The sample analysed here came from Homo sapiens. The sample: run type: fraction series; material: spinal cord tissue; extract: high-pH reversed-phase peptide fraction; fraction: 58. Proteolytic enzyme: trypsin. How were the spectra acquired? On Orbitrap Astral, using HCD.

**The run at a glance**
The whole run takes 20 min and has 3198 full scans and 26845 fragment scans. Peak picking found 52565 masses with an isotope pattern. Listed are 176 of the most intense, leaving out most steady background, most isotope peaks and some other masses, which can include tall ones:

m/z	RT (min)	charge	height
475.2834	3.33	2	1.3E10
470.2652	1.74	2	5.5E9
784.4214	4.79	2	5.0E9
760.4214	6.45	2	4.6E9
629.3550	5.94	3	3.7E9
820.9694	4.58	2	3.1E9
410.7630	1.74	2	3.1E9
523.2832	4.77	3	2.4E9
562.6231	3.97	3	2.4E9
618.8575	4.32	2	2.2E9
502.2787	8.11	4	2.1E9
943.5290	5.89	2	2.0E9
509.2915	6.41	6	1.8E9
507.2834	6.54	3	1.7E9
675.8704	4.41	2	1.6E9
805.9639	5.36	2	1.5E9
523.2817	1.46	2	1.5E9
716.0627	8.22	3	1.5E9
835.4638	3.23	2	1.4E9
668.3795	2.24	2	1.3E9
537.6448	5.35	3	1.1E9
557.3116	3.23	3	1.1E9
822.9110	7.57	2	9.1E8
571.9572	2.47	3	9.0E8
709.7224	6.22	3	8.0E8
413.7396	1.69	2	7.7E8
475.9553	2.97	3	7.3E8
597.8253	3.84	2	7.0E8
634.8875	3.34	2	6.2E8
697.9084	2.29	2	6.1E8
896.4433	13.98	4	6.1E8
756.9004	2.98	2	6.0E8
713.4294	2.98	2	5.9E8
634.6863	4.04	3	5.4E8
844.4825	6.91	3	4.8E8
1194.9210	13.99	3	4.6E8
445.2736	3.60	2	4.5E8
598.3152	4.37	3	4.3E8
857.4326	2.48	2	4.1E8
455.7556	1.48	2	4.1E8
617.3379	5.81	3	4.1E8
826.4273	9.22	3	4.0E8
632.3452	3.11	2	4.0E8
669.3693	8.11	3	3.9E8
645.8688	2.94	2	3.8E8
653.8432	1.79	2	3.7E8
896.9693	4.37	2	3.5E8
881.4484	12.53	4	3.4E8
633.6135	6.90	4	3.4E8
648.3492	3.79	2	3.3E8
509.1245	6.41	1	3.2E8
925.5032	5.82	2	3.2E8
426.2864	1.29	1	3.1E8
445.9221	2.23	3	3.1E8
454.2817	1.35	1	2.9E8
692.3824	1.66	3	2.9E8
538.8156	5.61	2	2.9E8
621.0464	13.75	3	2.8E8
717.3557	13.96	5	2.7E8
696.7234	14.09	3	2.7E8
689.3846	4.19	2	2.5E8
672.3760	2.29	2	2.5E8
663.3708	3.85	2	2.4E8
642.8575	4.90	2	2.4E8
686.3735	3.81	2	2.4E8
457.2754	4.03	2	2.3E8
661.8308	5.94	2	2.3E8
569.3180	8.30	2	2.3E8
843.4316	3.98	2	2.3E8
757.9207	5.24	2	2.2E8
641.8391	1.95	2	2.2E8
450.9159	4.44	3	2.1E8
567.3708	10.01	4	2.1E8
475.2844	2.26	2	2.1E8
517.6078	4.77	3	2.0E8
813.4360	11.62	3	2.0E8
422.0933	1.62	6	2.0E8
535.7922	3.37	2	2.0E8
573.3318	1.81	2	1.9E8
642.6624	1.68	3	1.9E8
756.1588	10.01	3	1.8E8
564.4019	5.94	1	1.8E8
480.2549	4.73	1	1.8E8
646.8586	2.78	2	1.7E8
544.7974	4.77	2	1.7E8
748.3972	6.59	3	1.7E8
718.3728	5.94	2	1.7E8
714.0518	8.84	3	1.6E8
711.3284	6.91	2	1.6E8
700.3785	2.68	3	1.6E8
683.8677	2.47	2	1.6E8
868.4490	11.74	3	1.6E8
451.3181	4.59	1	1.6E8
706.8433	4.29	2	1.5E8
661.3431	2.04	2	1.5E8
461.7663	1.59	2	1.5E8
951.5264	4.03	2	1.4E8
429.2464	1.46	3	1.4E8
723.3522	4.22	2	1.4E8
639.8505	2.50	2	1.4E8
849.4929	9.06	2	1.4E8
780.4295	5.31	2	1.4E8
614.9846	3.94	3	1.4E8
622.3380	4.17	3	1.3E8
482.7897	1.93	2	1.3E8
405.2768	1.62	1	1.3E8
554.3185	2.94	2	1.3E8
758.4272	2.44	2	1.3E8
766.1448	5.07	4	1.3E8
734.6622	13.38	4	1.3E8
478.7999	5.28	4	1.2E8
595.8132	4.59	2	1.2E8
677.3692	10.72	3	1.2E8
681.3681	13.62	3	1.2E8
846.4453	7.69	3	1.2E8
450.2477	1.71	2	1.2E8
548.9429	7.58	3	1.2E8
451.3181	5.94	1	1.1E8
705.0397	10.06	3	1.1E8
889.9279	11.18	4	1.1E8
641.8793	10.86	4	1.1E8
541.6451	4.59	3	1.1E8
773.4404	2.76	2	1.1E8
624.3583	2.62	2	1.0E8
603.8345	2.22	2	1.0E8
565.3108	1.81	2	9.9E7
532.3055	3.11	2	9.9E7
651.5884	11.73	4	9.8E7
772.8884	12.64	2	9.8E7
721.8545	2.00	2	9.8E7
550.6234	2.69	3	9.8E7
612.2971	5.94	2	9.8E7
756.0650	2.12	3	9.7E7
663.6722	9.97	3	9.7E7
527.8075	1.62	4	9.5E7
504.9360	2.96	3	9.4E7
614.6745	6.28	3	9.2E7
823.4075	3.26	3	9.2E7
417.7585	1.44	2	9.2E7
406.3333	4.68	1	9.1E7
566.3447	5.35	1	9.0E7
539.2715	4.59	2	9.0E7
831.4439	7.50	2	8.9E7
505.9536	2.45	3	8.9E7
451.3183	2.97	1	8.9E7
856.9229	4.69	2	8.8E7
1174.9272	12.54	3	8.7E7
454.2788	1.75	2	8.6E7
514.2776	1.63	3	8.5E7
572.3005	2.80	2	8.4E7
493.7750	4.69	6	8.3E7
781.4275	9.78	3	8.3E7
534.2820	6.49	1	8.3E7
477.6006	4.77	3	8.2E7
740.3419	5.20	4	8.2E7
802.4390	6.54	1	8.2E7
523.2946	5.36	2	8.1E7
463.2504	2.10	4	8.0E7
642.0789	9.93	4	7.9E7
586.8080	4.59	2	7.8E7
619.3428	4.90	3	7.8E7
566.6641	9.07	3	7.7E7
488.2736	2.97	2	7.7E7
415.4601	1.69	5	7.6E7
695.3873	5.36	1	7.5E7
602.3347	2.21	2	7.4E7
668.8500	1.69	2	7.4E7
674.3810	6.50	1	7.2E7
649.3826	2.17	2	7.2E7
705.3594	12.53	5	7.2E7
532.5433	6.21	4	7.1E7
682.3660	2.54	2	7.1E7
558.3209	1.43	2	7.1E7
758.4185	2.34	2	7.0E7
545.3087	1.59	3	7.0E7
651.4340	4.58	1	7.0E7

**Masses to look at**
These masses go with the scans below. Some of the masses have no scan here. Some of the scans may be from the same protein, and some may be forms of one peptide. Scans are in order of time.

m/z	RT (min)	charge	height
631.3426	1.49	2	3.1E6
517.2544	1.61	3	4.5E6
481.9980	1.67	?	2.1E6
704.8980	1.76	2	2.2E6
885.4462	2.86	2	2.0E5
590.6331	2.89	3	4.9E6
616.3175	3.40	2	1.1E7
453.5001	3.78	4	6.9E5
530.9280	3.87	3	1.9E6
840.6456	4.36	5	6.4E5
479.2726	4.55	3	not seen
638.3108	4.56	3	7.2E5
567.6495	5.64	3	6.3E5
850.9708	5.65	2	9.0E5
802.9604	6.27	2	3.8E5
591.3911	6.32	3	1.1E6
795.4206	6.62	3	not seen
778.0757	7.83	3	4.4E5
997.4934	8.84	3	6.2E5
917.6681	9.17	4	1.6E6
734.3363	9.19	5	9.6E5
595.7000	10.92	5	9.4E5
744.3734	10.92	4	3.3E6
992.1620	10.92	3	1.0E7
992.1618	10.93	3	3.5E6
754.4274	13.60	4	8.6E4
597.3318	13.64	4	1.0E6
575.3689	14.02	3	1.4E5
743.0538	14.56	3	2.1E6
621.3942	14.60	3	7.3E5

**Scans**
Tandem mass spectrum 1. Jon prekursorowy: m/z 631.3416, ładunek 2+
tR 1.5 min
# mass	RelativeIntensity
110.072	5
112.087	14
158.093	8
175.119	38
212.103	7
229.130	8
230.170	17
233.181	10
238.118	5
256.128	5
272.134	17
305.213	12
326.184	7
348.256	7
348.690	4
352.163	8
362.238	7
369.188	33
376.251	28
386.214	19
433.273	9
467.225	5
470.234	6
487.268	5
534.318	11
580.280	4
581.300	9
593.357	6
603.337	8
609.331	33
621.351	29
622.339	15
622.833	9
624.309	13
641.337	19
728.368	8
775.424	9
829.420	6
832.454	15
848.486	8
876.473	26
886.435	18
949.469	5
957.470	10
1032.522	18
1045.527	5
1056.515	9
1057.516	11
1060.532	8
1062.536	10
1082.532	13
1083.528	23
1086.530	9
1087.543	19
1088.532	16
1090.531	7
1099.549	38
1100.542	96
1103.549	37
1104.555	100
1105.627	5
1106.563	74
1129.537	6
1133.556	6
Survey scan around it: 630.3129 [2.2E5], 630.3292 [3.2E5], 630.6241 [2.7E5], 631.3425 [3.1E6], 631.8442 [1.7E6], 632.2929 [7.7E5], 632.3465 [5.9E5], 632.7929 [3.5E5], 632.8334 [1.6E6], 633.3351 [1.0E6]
Best hit: (tmtpro)-AGTSPGTPNR
Posterior probability: 99%
Competing matches: -
Peak labels: [(112.087, "immonium R-NH3"), (158.093, "y1-NH3"), (175.119, "y1"), (238.118, "internal PGT-H2O"), (256.128, "internal PGT"), (272.134, "y2-NH3"), (305.213, "tag ion"), (348.256, "a1"), (369.188, "y3-NH3"), (376.251, "b1"), (386.214, "y3"), (433.273, "b2"), (467.225, "internal PGTPN"), (470.234, "y4-NH3"), (534.318, "b3"), (593.357, "a4"), (603.337, "b4-H2O"), (621.351, "b4"), (622.339, "precursor-H2O++"), (622.833, "precursor-NH3++"), (624.309, "y6-NH3"), (641.337, "y6"), (728.368, "y7"), (775.424, "b6"), (829.420, "y8"), (876.473, "b7"), (886.435, "y9")]

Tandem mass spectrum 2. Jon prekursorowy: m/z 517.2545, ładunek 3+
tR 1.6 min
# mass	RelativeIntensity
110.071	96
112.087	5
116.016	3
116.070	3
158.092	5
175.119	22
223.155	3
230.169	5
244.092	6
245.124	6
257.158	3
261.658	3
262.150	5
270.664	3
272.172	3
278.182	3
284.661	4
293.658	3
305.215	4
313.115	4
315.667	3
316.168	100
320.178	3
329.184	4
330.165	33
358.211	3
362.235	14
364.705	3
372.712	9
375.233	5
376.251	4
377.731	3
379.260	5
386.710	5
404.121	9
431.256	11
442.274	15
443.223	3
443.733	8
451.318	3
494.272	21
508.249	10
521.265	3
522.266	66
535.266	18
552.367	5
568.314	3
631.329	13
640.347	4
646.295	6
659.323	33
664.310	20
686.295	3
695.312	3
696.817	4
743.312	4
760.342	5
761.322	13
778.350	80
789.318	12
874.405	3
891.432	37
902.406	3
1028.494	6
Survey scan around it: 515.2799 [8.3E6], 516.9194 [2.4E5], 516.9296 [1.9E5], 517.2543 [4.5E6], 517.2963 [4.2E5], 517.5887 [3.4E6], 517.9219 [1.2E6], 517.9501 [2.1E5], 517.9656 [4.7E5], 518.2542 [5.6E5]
Best hit: (tmtpro)-GC(cam)HINEC(cam)LSR
Posterior probability: 99%
Competing matches: -
Peak labels: [(110.071, "immonium H"), (112.087, "immonium R-NH3"), (158.092, "y1-NH3"), (175.119, "y1"), (244.092, "internal NE"), (245.124, "y2-NH3"), (262.150, "y2"), (305.215, "tag ion"), (330.165, "b3++"), (358.211, "y3-NH3"), (362.235, "b1"), (375.233, "y3"), (386.710, "b4++"), (404.121, "internal NEC(cam)"), (443.733, "b5++"), (494.272, "a2"), (508.249, "b6++"), (522.266, "b2"), (535.266, "y4"), (631.329, "a3"), (646.295, "y5-H2O"), (659.323, "b3"), (664.310, "y5"), (760.342, "y6-H2O"), (761.322, "y6-NH3"), (778.350, "y6"), (874.405, "y7-NH3"), (891.432, "y7"), (1028.494, "y8")]

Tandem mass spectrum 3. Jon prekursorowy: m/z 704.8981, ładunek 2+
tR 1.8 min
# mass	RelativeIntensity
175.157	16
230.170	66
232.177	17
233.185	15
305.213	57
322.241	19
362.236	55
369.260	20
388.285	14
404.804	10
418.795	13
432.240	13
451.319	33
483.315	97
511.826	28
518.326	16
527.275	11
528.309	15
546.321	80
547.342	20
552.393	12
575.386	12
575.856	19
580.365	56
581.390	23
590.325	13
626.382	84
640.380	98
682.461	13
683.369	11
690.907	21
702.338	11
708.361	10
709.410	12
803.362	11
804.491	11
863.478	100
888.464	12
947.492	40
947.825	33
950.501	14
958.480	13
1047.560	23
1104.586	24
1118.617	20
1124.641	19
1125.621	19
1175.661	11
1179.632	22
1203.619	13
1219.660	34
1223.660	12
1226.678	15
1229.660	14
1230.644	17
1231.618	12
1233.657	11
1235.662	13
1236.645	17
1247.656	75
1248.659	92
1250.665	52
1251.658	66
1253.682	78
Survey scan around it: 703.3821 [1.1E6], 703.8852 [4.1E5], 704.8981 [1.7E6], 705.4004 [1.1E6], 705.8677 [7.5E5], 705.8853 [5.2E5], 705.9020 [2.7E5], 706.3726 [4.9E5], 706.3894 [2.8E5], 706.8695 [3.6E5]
Best hit: (tmtpro)-GPSPGEEK(tmtpro)
Posterior probability: 99%
Competing matches: -
Peak labels: [(305.213, "tag ion"), (362.236, "b1"), (432.240, "y5++"), (451.319, "y1"), (518.326, "a3"), (528.309, "b3-H2O"), (546.321, "b3"), (580.365, "y2"), (709.410, "y3"), (863.478, "y5"), (950.501, "y6"), (958.480, "b7"), (1047.560, "y7")]

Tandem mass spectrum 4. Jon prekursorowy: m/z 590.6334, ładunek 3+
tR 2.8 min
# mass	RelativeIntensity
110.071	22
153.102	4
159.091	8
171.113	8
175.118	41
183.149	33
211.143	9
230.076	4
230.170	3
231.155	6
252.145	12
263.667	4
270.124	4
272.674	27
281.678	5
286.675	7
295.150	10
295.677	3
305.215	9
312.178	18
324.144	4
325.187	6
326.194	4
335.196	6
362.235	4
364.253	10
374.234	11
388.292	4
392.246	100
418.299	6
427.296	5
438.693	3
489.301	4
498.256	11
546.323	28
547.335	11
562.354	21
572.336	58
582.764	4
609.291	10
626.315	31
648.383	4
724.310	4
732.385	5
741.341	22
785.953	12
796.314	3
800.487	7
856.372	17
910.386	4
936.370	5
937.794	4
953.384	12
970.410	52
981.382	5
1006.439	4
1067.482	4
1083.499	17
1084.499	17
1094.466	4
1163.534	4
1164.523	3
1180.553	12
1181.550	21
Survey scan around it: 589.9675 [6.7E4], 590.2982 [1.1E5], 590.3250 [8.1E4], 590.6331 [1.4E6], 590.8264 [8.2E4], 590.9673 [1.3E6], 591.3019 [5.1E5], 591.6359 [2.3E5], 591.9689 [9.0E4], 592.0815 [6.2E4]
Best hit: (tmtpro)-SPTPLNDDQWHR
Posterior probability: 99%
Competing matches: -
Peak labels: [(110.071, "immonium H"), (159.091, "immonium W"), (175.118, "y1"), (183.149, "internal PL-CO"), (211.143, "internal PL"), (230.076, "internal ND"), (295.150, "y2-NH3"), (305.215, "tag ion"), (312.178, "y2"), (324.144, "internal WH"), (325.187, "internal PLN"), (364.253, "a1"), (392.246, "b1"), (489.301, "b2"), (498.256, "y3"), (562.354, "a3"), (572.336, "b3-H2O"), (609.291, "y4-NH3"), (626.315, "y4"), (724.310, "y5-NH3"), (741.341, "y5"), (800.487, "b5"), (856.372, "y6"), (953.384, "y7-NH3"), (970.410, "y7"), (1083.499, "y8"), (1084.499, "y8 isotope"), (1163.534, "y9-NH3"), (1180.553, "y9")]

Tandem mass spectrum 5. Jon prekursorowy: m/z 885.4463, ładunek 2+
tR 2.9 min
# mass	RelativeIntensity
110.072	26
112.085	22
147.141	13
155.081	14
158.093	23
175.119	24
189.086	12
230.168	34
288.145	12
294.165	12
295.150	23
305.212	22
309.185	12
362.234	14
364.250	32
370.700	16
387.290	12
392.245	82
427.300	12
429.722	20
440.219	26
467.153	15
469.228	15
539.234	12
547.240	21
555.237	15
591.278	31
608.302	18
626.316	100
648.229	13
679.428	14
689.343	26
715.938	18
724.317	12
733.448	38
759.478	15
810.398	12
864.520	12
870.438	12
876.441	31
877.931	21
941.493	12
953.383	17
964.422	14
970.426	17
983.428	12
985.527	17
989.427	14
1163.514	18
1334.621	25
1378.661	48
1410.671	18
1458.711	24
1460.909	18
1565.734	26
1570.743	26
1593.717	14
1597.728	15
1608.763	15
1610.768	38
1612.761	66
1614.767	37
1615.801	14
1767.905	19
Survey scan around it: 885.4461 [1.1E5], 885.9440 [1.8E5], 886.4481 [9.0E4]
Same neutral mass as scan 4, at another charge and at about the same time. Shared peaks include scan 4's b1, y1, y4 and y7.
Best hit: (tmtpro)-SPTPLNDDQWHR
Posterior probability: 90%
Competing matches: -
Peak labels: [(110.072, "immonium H"), (112.085, "immonium R-NH3"), (158.093, "y1-NH3"), (175.119, "y1"), (294.165, "y2-H2O"), (295.150, "y2-NH3"), (305.212, "tag ion"), (364.250, "a1"), (392.245, "b1"), (555.237, "internal PLNDD"), (608.302, "y4-H2O"), (626.316, "y4"), (724.317, "y5-NH3"), (876.441, "precursor-H2O++"), (953.383, "y7-NH3"), (970.426, "y7"), (1163.514, "y9-NH3"), (1378.661, "y11"), (1458.711, "b10")]

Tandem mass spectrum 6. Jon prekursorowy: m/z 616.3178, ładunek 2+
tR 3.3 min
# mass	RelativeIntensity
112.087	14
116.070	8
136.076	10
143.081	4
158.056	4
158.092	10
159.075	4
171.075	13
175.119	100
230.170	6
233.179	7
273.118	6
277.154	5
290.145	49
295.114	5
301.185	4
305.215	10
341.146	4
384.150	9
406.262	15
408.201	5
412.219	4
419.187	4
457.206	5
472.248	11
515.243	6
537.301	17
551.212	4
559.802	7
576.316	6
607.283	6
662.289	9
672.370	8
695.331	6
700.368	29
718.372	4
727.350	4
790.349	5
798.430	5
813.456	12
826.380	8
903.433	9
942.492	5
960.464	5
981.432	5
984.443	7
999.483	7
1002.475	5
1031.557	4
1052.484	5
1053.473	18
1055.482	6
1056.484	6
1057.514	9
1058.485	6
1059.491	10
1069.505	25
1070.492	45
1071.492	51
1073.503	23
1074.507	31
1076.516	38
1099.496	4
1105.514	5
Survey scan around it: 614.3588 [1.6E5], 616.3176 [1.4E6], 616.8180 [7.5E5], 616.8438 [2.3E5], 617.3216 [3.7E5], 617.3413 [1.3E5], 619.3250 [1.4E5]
Best hit: (tmtpro)-TMYLEDR
Posterior probability: 99%
Competing matches: -
Peak labels: [(112.087, "immonium R-NH3"), (136.076, "immonium Y"), (158.092, "y1-NH3"), (175.119, "y1"), (273.118, "y2-NH3"), (290.145, "y2"), (305.215, "tag ion"), (406.262, "b1"), (419.187, "y3"), (515.243, "y4-NH3"), (537.301, "b2"), (672.370, "a3"), (695.331, "y5"), (700.368, "b3"), (813.456, "b4"), (826.380, "y6"), (942.492, "b5"), (1057.514, "b6")]

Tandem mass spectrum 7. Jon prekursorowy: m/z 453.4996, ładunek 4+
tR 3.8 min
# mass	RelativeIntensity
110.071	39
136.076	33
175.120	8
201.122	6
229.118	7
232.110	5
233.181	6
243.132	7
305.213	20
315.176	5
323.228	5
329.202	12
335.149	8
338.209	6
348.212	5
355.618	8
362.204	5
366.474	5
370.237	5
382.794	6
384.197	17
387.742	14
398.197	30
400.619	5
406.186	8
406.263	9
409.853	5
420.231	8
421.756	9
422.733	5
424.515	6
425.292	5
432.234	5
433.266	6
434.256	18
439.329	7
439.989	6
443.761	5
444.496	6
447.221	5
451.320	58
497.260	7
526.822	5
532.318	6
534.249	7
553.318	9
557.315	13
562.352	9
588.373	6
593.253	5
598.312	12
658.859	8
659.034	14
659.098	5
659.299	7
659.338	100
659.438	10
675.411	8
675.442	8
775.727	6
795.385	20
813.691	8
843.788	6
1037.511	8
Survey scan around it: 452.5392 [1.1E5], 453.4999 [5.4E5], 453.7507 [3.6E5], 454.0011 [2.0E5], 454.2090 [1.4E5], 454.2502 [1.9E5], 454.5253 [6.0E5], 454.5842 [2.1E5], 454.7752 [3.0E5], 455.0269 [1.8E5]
Best hit: (tmtpro)-EYTD(-h2o)LEVSHK(tmtpro)
Posterior probability: 65%
Competing matches: (tmtpro)-EYT(-h2o)DLEVSHK(tmtpro) (prob. 15%); (tmtpro)-EYTDLE(-h2o)VSHK(tmtpro) (prob. 5%)
The doubt is over which residue is modified.
Peak labels (top candidate): [(110.071, "immonium H"), (136.076, "immonium Y"), (305.213, "tag ion"), (329.202, "y3-H2O++"), (338.209, "y3++"), (387.742, "y4++"), (406.263, "a1"), (434.256, "b1"), (451.320, "y1"), (557.315, "y7++"), (588.373, "y2"), (675.411, "y3"), (795.385, "b4"), (1037.511, "b6")]

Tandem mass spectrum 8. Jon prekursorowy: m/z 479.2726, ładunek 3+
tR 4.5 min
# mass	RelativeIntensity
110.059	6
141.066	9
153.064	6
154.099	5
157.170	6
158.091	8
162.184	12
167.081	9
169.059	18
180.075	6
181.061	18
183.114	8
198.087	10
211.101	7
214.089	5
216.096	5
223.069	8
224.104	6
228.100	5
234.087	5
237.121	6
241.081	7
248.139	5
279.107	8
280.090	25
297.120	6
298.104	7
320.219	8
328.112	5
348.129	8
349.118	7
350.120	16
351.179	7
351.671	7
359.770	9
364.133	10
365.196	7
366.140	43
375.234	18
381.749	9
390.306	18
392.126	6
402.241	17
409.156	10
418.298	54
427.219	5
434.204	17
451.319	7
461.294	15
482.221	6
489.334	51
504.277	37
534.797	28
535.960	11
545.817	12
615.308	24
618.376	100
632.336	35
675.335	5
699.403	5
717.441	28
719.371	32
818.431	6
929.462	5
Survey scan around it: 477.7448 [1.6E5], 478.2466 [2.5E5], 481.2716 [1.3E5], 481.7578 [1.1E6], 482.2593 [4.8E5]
Best hit: (tmtpro)-IAEVSQEVTR
Posterior probability: 99%
Competing matches: -
Peak labels: [(158.091, "y1-NH3"), (198.087, "internal SQ-H2O"), (216.096, "internal SQ"), (351.179, "y6-H2O++"), (351.671, "y6-NH3++"), (375.234, "y3"), (390.306, "a1"), (418.298, "b1"), (489.334, "b2"), (504.277, "y4"), (615.308, "y5-NH3"), (618.376, "b3"), (632.336, "y5"), (717.441, "b4"), (719.371, "y6"), (818.431, "y7"), (929.462, "y8-H2O")]

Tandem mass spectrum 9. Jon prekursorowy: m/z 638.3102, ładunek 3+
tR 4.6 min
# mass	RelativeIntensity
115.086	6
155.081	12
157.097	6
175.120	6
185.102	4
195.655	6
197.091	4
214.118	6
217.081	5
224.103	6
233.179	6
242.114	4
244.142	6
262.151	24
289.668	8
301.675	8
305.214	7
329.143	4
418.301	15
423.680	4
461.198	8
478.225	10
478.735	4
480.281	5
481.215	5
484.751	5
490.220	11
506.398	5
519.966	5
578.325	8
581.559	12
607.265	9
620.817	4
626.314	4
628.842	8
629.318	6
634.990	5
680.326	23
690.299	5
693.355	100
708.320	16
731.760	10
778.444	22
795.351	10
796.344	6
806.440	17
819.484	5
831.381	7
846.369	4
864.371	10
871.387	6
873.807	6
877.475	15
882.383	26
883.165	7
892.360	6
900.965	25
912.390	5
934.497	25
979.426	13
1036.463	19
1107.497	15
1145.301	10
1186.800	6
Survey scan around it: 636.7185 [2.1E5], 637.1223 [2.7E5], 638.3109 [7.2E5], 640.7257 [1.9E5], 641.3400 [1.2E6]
Best hit: (tmtpro)-LC(cam)DLAGPSSTESESR
Posterior probability: 99%
Competing matches: -
Peak labels: [(155.081, "internal GP"), (175.120, "y1"), (217.081, "internal ES"), (224.103, "internal GPS-H2O"), (242.114, "internal GPS"), (244.142, "y2-H2O"), (262.151, "y2"), (305.214, "tag ion"), (329.143, "internal GPSS"), (418.301, "b1"), (461.198, "y4-NH3"), (478.225, "y4"), (481.215, "y9-H2O++"), (490.220, "y9++"), (578.325, "b2"), (607.265, "y5"), (690.299, "y6-H2O"), (693.355, "b3"), (708.320, "y6"), (778.444, "a4"), (795.351, "y7"), (806.440, "b4"), (864.371, "y8-H2O"), (877.475, "b5"), (882.383, "y8"), (934.497, "b6"), (979.426, "y9"), (1036.463, "y10"), (1107.497, "y11")]

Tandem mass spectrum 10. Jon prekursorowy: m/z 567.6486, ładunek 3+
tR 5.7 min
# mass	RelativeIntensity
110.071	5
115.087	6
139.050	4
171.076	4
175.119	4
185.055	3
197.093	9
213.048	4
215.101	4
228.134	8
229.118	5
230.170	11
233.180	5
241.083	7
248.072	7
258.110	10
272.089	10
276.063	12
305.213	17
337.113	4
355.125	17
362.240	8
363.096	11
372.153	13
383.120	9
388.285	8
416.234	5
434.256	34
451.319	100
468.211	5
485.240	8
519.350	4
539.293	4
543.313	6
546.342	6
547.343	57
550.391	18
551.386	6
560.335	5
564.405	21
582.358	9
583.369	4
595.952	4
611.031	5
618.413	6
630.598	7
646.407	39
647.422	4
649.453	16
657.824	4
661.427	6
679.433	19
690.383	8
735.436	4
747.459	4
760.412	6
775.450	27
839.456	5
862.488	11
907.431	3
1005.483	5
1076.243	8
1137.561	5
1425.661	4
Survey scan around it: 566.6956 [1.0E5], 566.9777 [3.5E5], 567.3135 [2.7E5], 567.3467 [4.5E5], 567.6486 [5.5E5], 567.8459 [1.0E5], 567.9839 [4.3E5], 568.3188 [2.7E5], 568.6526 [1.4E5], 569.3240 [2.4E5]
Best hit: (tmtpro)-EIVESC(cam)DLK(tmtpro)
Posterior probability: 99%
Competing matches: -
Peak labels: [(229.118, "internal VE"), (248.072, "internal SC(cam)"), (276.063, "internal C(cam)D"), (305.213, "tag ion"), (363.096, "internal SC(cam)D"), (434.256, "b1"), (451.319, "y1"), (519.350, "a2"), (547.343, "b2"), (564.405, "y2"), (618.413, "a3"), (646.407, "b3"), (661.427, "y3-H2O"), (679.433, "y3"), (747.459, "a4"), (775.450, "b4"), (839.456, "y4"), (862.488, "b5"), (1137.561, "b7")]

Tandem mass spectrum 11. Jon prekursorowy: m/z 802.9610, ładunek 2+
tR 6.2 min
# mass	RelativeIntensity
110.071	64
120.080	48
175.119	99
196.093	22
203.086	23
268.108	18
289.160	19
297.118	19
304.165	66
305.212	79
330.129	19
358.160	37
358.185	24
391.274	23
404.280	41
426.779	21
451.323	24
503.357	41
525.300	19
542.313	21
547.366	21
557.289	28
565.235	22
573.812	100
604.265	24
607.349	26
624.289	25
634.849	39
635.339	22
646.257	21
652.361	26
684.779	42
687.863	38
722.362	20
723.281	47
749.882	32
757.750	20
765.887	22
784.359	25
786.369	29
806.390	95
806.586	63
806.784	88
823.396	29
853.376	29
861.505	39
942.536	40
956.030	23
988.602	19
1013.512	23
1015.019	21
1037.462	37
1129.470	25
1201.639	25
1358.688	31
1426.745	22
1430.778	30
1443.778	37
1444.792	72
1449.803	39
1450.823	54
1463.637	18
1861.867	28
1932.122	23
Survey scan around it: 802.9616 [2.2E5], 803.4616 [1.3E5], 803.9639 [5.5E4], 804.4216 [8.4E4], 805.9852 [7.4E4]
Best hit: (tmtpro)-VVQETVLVEER
Posterior probability: 98%
Competing matches: -
Peak labels: [(175.119, "y1"), (304.165, "y2"), (305.212, "tag ion"), (404.280, "b1"), (503.357, "b2"), (861.505, "b5"), (1201.639, "y10"), (1430.778, "b10")]

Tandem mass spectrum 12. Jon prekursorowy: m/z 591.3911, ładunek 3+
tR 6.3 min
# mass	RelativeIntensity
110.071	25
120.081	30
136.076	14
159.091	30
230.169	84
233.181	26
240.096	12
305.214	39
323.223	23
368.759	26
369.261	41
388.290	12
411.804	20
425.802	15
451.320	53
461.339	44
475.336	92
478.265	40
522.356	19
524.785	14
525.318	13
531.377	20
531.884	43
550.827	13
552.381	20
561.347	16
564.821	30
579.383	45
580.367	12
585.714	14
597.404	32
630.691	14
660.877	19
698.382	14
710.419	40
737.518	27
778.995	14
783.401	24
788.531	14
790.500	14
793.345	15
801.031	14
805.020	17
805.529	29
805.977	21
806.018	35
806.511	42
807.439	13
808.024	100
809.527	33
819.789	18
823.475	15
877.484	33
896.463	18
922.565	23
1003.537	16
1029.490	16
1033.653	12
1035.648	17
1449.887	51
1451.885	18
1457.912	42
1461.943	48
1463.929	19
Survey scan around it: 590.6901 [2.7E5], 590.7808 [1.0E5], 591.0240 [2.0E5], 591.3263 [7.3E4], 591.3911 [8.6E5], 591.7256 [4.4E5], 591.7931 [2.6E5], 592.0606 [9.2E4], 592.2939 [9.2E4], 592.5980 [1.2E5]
Best hit: (tmtpro)-K(tmtpro)LVLMQK(tmtpro)
Posterior probability: 99%
Competing matches: -
Peak labels: [(305.214, "tag ion"), (369.261, "b1++"), (425.802, "b2++"), (451.320, "y1"), (475.336, "b3++"), (531.884, "b4++"), (579.383, "y2"), (585.714, "precursor-NH3+++"), (597.404, "b5++"), (710.419, "y3"), (737.518, "b1"), (922.565, "y5"), (1035.648, "y6")]

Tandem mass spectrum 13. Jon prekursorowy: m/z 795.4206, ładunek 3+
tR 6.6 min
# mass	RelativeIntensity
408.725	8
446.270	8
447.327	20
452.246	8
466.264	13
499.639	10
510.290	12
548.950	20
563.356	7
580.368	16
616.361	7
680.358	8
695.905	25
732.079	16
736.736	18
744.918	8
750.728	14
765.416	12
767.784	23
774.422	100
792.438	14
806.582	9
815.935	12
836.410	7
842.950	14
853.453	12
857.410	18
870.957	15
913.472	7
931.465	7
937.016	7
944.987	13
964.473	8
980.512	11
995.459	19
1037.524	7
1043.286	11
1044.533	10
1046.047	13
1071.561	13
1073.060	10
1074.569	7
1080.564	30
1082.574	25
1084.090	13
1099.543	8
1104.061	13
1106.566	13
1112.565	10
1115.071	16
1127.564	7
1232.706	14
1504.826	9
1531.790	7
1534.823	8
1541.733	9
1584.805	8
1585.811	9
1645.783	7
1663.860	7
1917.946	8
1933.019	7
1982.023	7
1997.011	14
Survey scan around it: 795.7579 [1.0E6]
Best hit: (tmtpro)-M(ox)LDAEDIVGTARPDEK(tmtpro)
Posterior probability: 90%
Competing matches: -
Peak labels: [(452.246, "b1"), (466.264, "y5-NH3++"), (510.290, "y6++"), (580.368, "y2"), (616.361, "b3-CH4SO"), (680.358, "b3"), (774.422, "y4-H2O"), (792.438, "y4"), (931.465, "b6-CH4SO"), (995.459, "b6"), (1504.826, "y11"), (1933.019, "y15")]

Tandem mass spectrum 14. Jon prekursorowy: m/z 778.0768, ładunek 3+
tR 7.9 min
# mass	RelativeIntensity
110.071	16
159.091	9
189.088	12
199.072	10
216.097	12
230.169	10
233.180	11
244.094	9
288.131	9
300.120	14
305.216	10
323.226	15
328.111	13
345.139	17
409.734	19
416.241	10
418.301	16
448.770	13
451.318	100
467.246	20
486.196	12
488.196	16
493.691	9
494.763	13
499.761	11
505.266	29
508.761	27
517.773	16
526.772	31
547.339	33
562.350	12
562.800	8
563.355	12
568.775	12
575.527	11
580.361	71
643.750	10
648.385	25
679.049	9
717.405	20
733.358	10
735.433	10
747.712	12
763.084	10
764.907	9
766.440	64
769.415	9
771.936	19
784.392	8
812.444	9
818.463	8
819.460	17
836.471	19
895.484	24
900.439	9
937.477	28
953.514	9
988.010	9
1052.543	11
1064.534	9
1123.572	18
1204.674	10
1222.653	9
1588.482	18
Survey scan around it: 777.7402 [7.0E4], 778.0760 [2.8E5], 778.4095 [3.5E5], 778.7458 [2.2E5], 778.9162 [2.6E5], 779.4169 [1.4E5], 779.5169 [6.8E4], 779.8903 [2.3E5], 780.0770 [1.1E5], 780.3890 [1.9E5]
Best hit: (tmtpro)-LETSTDTAVTNEWEK(tmtpro)
Posterior probability: 99%
Competing matches: -
Peak labels: [(159.091, "immonium W"), (189.088, "internal TS"), (216.097, "internal TN"), (244.094, "internal NE"), (305.216, "tag ion"), (345.139, "internal TNE"), (418.301, "b1"), (451.318, "y1"), (505.266, "y5++"), (547.339, "b2"), (562.350, "y2-H2O"), (580.361, "y2"), (648.385, "b3"), (717.405, "b4-H2O"), (766.440, "y3"), (818.463, "b5-H2O"), (836.471, "b5"), (895.484, "y4"), (1052.543, "b7"), (1123.572, "b8"), (1222.653, "b9")]

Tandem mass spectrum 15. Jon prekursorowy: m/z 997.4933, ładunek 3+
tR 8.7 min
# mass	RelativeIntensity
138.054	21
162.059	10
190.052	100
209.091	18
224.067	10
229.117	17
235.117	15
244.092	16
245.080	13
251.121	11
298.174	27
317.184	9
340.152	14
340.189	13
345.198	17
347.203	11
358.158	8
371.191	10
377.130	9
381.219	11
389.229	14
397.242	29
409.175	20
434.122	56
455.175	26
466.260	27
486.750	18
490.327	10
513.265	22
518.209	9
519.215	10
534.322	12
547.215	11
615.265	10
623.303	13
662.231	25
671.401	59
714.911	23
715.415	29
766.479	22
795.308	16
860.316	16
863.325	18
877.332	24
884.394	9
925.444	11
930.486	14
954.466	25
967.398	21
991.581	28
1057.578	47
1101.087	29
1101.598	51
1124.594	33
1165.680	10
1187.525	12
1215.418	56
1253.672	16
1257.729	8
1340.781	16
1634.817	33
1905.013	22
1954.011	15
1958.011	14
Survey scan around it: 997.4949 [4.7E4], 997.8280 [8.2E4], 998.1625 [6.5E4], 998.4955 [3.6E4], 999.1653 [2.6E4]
Best hit: (ac)-M(ox)EDLDQSPLVSSSDSPPRPQPAFK(tmtpro)
Posterior probability: 90%
Competing matches: -
Peak labels: [(162.059, "a1"), (190.052, "b1"), (298.174, "internal SPL"), (358.158, "internal EDL"), (377.130, "internal SSSD"), (397.242, "internal SPLV"), (434.122, "b3"), (547.215, "b4"), (662.231, "b5"), (671.401, "y9++"), (714.911, "y10++"), (715.415, "y10++ isotope"), (766.479, "y4"), (877.332, "b7"), (991.581, "y6"), (1057.578, "y17++"), (1101.087, "y18++")]

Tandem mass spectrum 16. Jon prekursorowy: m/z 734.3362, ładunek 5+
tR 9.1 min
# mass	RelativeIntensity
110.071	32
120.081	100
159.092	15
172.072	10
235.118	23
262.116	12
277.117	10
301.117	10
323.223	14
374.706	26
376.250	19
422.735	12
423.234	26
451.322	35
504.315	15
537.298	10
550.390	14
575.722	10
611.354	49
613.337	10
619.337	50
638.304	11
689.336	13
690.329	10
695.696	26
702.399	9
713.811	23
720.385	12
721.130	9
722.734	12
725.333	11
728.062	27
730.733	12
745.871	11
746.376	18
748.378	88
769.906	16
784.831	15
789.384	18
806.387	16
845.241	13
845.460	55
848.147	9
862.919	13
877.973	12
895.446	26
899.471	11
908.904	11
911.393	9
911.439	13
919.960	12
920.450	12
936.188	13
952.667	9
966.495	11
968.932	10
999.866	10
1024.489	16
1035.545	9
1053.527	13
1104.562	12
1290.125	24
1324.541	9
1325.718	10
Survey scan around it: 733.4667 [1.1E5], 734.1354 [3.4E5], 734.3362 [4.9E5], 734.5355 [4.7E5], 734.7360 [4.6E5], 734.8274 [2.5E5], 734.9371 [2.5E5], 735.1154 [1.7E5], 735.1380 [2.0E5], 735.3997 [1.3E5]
Best hit: (tmtpro)-AQDEFEC(cam)ANGEC(cam)INFSLTC(cam)DGVPHC(cam)K(tmtpro) selected as M+1
Posterior probability: 98%
Competing matches: -
Peak labels: [(110.071, "immonium H"), (120.081, "immonium F"), (172.072, "internal NG"), (235.118, "internal PH"), (262.116, "internal NF"), (277.117, "internal EF"), (374.706, "y3++"), (376.250, "b1"), (423.234, "y4++"), (451.322, "y1"), (504.315, "b2"), (611.354, "y2"), (619.337, "b3"), (689.336, "y9++"), (720.385, "a4"), (730.733, "precursor-NH3^5"), (745.871, "y10++"), (746.376, "y10++ isotope"), (748.378, "b4"), (789.384, "y11++"), (845.460, "y4"), (862.919, "y12++"), (895.446, "b5"), (911.439, "y13-NH3++"), (919.960, "y13++"), (1024.489, "b6")]

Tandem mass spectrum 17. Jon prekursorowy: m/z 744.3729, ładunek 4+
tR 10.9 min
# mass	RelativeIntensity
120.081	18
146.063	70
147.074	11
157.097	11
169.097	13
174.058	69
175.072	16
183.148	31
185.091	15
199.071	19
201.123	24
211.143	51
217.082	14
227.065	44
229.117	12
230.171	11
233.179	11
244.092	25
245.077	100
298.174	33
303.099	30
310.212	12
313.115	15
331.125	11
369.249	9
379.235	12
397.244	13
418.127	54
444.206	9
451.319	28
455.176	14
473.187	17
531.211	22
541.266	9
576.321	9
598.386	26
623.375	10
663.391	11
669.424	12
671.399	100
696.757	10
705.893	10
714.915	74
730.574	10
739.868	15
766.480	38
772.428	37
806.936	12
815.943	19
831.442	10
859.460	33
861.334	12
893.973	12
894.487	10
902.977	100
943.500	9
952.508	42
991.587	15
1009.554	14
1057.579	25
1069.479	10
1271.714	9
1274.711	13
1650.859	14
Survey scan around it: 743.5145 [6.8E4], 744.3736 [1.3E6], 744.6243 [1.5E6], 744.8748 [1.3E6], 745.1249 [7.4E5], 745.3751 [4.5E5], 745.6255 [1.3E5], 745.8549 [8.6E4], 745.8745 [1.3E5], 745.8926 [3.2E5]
Compared with scan 15, the neutral mass is about 16.00 Da lighter. The peaks in common include scan 15's y4, y6, y9++, y10++ and y17++. Shifted by that mass: that scan's b1 to 174.058, b3 to 418.127, b4 to 531.211, b7 to 861.334.
Best hit: (ac)-MEDLDQSPLVSSSDSPPRPQPAFK(tmtpro)
Posterior probability: 99%
Competing matches: -
Peak labels: [(120.081, "immonium F"), (146.063, "a1"), (147.074, "internal SS-CO"), (157.097, "internal SP-CO"), (169.097, "internal PA"), (174.058, "b1"), (175.072, "internal SS"), (183.148, "internal PL-CO"), (185.091, "internal SP"), (201.123, "internal DL-CO"), (211.143, "internal PL"), (217.082, "internal ED-CO"), (227.065, "internal ED-H2O"), (229.117, "internal DL"), (244.092, "internal DQ"), (245.077, "internal ED"), (298.174, "internal SPL"), (303.099, "b2"), (310.212, "internal PLV"), (313.115, "internal DQS-H2O"), (331.125, "internal DQS"), (397.244, "internal SPLV"), (418.127, "b3"), (444.206, "internal LDQS"), (451.319, "y1"), (473.187, "internal EDLD"), (531.211, "b4"), (576.321, "internal PPRPQ"), (598.386, "y2"), (669.424, "y3"), (671.399, "y9++"), (714.915, "y10++"), (739.868, "precursor-H2O++++"), (766.480, "y4"), (772.428, "y11++"), (806.936, "y12-H2O++"), (815.943, "y12++"), (859.460, "y13++"), (861.334, "b7"), (893.973, "y14-H2O++"), (902.977, "y14++"), (943.500, "y15-H2O++"), (952.508, "y15++"), (991.587, "y6"), (1057.579, "y17++")]

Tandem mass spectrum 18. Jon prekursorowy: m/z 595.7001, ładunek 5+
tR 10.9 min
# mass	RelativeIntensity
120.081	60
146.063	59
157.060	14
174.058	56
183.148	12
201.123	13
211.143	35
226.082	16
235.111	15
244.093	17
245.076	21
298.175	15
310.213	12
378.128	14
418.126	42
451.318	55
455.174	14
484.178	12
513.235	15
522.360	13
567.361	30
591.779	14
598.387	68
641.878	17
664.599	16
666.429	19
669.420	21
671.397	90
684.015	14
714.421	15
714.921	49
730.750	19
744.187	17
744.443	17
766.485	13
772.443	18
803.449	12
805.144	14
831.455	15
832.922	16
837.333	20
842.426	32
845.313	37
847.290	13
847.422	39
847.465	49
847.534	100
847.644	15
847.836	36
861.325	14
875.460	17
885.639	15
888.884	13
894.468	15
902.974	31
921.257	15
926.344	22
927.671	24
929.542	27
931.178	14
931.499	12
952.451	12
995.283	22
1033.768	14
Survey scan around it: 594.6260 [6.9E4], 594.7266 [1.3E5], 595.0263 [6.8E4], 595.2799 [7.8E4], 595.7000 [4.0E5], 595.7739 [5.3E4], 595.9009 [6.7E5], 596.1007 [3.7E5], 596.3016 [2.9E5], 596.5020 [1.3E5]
The same neutral mass as scan 17, at another charge and at about the same time. The peaks in common include scan 17's b7, y1, y2, y3, y4, y9++, y10++ and y14++.
Best hit: (ac)-MEDLDQSPLVSSSDSPPRPQPAFK(tmtpro)
Posterior probability: 90%
Competing matches: -
Peak labels: [(120.081, "immonium F"), (146.063, "a1"), (174.058, "b1"), (298.175, "internal SPL"), (310.213, "internal PLV"), (418.126, "b3"), (451.318, "y1"), (598.387, "y2"), (669.420, "y3"), (671.397, "y9++"), (714.921, "y10++"), (766.485, "y4"), (861.325, "b7"), (894.468, "y14-NH3++"), (902.974, "y14++")]

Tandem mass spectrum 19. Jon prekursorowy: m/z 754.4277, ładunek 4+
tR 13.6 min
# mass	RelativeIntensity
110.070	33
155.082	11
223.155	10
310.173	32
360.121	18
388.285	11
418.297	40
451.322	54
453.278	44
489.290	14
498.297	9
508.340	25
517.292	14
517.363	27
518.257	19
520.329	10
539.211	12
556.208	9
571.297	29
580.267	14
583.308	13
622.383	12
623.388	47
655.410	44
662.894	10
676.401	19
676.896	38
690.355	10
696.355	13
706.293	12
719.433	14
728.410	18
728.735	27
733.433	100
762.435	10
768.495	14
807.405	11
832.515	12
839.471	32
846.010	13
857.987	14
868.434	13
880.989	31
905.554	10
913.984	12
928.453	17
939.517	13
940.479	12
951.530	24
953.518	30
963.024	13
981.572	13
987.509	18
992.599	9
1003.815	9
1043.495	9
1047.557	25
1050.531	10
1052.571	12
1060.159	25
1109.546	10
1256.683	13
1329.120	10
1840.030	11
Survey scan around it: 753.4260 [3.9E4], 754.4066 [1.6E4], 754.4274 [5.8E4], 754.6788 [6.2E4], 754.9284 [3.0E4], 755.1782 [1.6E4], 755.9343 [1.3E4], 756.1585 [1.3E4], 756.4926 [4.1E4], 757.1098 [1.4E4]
Best hit: no reliable match

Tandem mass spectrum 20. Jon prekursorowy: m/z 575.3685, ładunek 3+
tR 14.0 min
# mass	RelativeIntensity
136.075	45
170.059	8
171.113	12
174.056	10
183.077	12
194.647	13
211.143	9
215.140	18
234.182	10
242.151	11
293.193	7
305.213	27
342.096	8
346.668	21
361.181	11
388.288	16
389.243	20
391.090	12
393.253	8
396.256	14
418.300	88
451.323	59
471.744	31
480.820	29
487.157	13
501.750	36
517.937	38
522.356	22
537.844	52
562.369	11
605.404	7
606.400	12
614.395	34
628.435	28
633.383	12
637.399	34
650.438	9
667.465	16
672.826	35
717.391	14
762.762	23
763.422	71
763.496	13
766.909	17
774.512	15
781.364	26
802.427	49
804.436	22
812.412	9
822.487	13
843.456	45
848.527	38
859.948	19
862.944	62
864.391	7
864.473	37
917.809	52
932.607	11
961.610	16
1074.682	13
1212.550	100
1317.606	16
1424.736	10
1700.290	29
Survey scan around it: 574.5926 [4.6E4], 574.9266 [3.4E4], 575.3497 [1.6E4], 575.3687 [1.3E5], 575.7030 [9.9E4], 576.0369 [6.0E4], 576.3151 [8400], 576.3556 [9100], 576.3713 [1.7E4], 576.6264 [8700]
Best hit: (tmtpro)-LPLYGLLQAK(tmtpro)
Posterior probability: 99%
Competing matches: -
Peak labels: [(136.075, "immonium Y"), (305.213, "tag ion"), (418.300, "b1"), (451.323, "y1"), (522.356, "y2"), (628.435, "b3"), (633.383, "y3-NH3"), (763.496, "y4"), (848.527, "b5"), (961.610, "b6"), (1074.682, "b7")]

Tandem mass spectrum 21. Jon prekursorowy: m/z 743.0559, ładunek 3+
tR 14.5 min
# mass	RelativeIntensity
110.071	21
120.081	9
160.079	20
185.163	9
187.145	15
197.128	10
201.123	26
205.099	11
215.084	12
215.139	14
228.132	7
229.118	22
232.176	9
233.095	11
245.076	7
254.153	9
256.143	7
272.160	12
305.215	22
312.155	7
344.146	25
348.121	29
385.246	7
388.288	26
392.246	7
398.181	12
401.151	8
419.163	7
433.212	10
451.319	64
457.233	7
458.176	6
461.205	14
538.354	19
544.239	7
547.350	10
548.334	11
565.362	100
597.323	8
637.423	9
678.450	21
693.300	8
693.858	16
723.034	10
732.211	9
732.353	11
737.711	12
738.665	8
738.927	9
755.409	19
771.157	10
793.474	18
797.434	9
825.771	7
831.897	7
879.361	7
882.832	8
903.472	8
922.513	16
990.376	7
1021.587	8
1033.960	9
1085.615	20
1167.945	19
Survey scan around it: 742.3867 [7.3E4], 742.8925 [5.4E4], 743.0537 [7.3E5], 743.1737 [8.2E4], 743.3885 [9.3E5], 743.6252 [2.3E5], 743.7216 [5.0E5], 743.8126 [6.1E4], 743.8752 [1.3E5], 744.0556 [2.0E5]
Best hit: MTDIMTEGITIVEDINK(tmtpro)
Posterior probability: 99%
Competing matches: -
Peak labels: [(205.099, "a2"), (215.084, "b2-H2O"), (233.095, "b2"), (272.160, "internal GIT"), (305.215, "tag ion"), (344.146, "internal VED"), (348.121, "b3"), (385.246, "internal GITI"), (433.212, "a4"), (451.319, "y1"), (461.205, "b4"), (547.350, "y2-H2O"), (548.334, "y2-NH3"), (565.362, "y2"), (678.450, "y3"), (693.300, "b6"), (793.474, "y4"), (879.361, "b8"), (922.513, "y5"), (1021.587, "y6")]

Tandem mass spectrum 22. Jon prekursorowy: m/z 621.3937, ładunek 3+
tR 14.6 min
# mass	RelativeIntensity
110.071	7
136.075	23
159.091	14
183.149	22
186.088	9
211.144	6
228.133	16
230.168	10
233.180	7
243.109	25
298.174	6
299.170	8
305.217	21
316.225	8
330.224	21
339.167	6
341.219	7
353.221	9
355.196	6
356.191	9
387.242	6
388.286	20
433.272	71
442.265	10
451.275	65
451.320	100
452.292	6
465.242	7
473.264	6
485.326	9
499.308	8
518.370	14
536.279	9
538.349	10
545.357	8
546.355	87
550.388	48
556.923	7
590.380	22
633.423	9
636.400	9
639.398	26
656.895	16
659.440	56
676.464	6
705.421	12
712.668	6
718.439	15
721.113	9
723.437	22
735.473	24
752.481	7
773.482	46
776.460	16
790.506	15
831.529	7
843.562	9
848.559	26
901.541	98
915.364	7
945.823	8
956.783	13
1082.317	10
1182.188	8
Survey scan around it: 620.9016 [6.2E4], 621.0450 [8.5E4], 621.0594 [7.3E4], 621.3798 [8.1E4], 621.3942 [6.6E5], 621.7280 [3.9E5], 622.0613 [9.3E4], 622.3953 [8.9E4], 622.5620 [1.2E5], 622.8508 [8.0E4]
Best hit: (tmtpro)-QLLNQILNAVK(tmtpro)
Posterior probability: 99%
Competing matches: -
Peak labels: [(186.088, "internal NA"), (228.133, "internal LN"), (243.109, "internal NQ"), (299.170, "internal LNA"), (305.217, "tag ion"), (341.219, "internal LLN"), (356.191, "internal LNQ"), (433.272, "b1"), (451.320, "y1"), (546.355, "b2"), (550.388, "y2"), (659.440, "b3"), (718.439, "y4-NH3"), (735.473, "y4"), (773.482, "b4"), (831.529, "y5-NH3"), (848.559, "y5"), (901.541, "b5")]
Probable co-eluting peptide: (tmtpro)-FLASVSTVLTSK(tmtpro) (3+), giving y2 538.349, b3 636.400, y3 639.398, b4 723.437, y4 752.481

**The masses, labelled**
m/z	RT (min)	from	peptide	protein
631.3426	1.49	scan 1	(tmtpro)-AGTSPGTPNR	LRP1
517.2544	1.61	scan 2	(tmtpro)-GC(cam)HINEC(cam)LSR	LRP1
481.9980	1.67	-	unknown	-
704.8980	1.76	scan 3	(tmtpro)-GPSPGEEK(tmtpro)	ARFGEF3
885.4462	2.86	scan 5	(tmtpro)-SPTPLNDDQWHR	CNTNAP2
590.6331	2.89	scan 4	(tmtpro)-SPTPLNDDQWHR	CNTNAP2
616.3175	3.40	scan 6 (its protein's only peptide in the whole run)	(tmtpro)-TMYLEDR	RAB6A (or a close relative) (rests on one peptide)
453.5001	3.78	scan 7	(tmtpro)-EYTD(-h2o)LEVSHK(tmtpro) (site uncertain)	RTN4
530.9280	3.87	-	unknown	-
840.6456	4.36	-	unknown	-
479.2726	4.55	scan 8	(tmtpro)-IAEVSQEVTR	STXBP1
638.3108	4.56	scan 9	(tmtpro)-LC(cam)DLAGPSSTESESR	ARFGEF3
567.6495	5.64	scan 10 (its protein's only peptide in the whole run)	(tmtpro)-EIVESC(cam)DLK(tmtpro)	SEC31A (rests on one peptide)
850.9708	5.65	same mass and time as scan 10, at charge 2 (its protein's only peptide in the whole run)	(tmtpro)-EIVESC(cam)DLK(tmtpro)	SEC31A (rests on one peptide)
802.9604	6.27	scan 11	(tmtpro)-VVQETVLVEER	EPB41L3
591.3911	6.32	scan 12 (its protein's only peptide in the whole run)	(tmtpro)-K(tmtpro)LVLMQK(tmtpro)	SCARA3 (rests on one peptide)
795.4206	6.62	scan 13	(tmtpro)-M(ox)LDAEDIVGTARPDEK(tmtpro)	ACTN1
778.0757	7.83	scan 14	(tmtpro)-LETSTDTAVTNEWEK(tmtpro)	EPB41L3
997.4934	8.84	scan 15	(ac)-M(ox)EDLDQSPLVSSSDSPPRPQPAFK(tmtpro)	RTN4
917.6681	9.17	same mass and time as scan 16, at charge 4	(tmtpro)-AQDEFEC(cam)ANGEC(cam)INFSLTC(cam)DGVPHC(cam)K(tmtpro) selected as M+1	LRP1
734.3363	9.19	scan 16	(tmtpro)-AQDEFEC(cam)ANGEC(cam)INFSLTC(cam)DGVPHC(cam)K(tmtpro) selected as M+1	LRP1
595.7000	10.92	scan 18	(ac)-MEDLDQSPLVSSSDSPPRPQPAFK(tmtpro)	RTN4
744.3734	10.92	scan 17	(ac)-MEDLDQSPLVSSSDSPPRPQPAFK(tmtpro)	RTN4
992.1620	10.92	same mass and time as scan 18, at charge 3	(ac)-MEDLDQSPLVSSSDSPPRPQPAFK(tmtpro)	RTN4
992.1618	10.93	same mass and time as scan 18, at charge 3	(ac)-MEDLDQSPLVSSSDSPPRPQPAFK(tmtpro)	RTN4
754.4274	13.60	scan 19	unknown	-
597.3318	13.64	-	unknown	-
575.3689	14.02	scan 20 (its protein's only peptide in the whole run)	(tmtpro)-LPLYGLLQAK(tmtpro)	AVL9 (rests on one peptide)
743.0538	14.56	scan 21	MTDIMTEGITIVEDINK(tmtpro)	STXBP1
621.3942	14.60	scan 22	(tmtpro)-QLLNQILNAVK(tmtpro)	ARFGEF3

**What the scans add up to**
- Scans 1, 2 and 16: 3 peptides of Prolow-density lipoprotein receptor-related protein 1 (LRP1, Q07954). These scans cover residues 2245-2254, 2526-2551 and 2938-2947 of its 4544 residues.
- Scans 3, 9 and 22: 3 peptides of Brefeldin A-inhibited guanine nucleotide-exchange protein 3 (ARFGEF3, Q5TH69). These scans cover residues 92-102, 376-390 and 1739-1746 of its 2177 residues.
- Scans 7, 15, 17 and 18: 2 peptides of Reticulon-4 (RTN4, Q9NQC3). These scans cover residues 1-24 and 888-897 of its 1192 residues.
- Scans 8 and 21: 2 peptides of Syntaxin-binding protein 1 (STXBP1, P61764). These scans cover residues 47-63 and 296-305 of its 594 residues.
- Scans 11 and 14: 2 peptides of Band 4.1-like protein 3 (EPB41L3, Q9Y2J2). These scans cover residues 743-757 and 851-861 of its 1087 residues.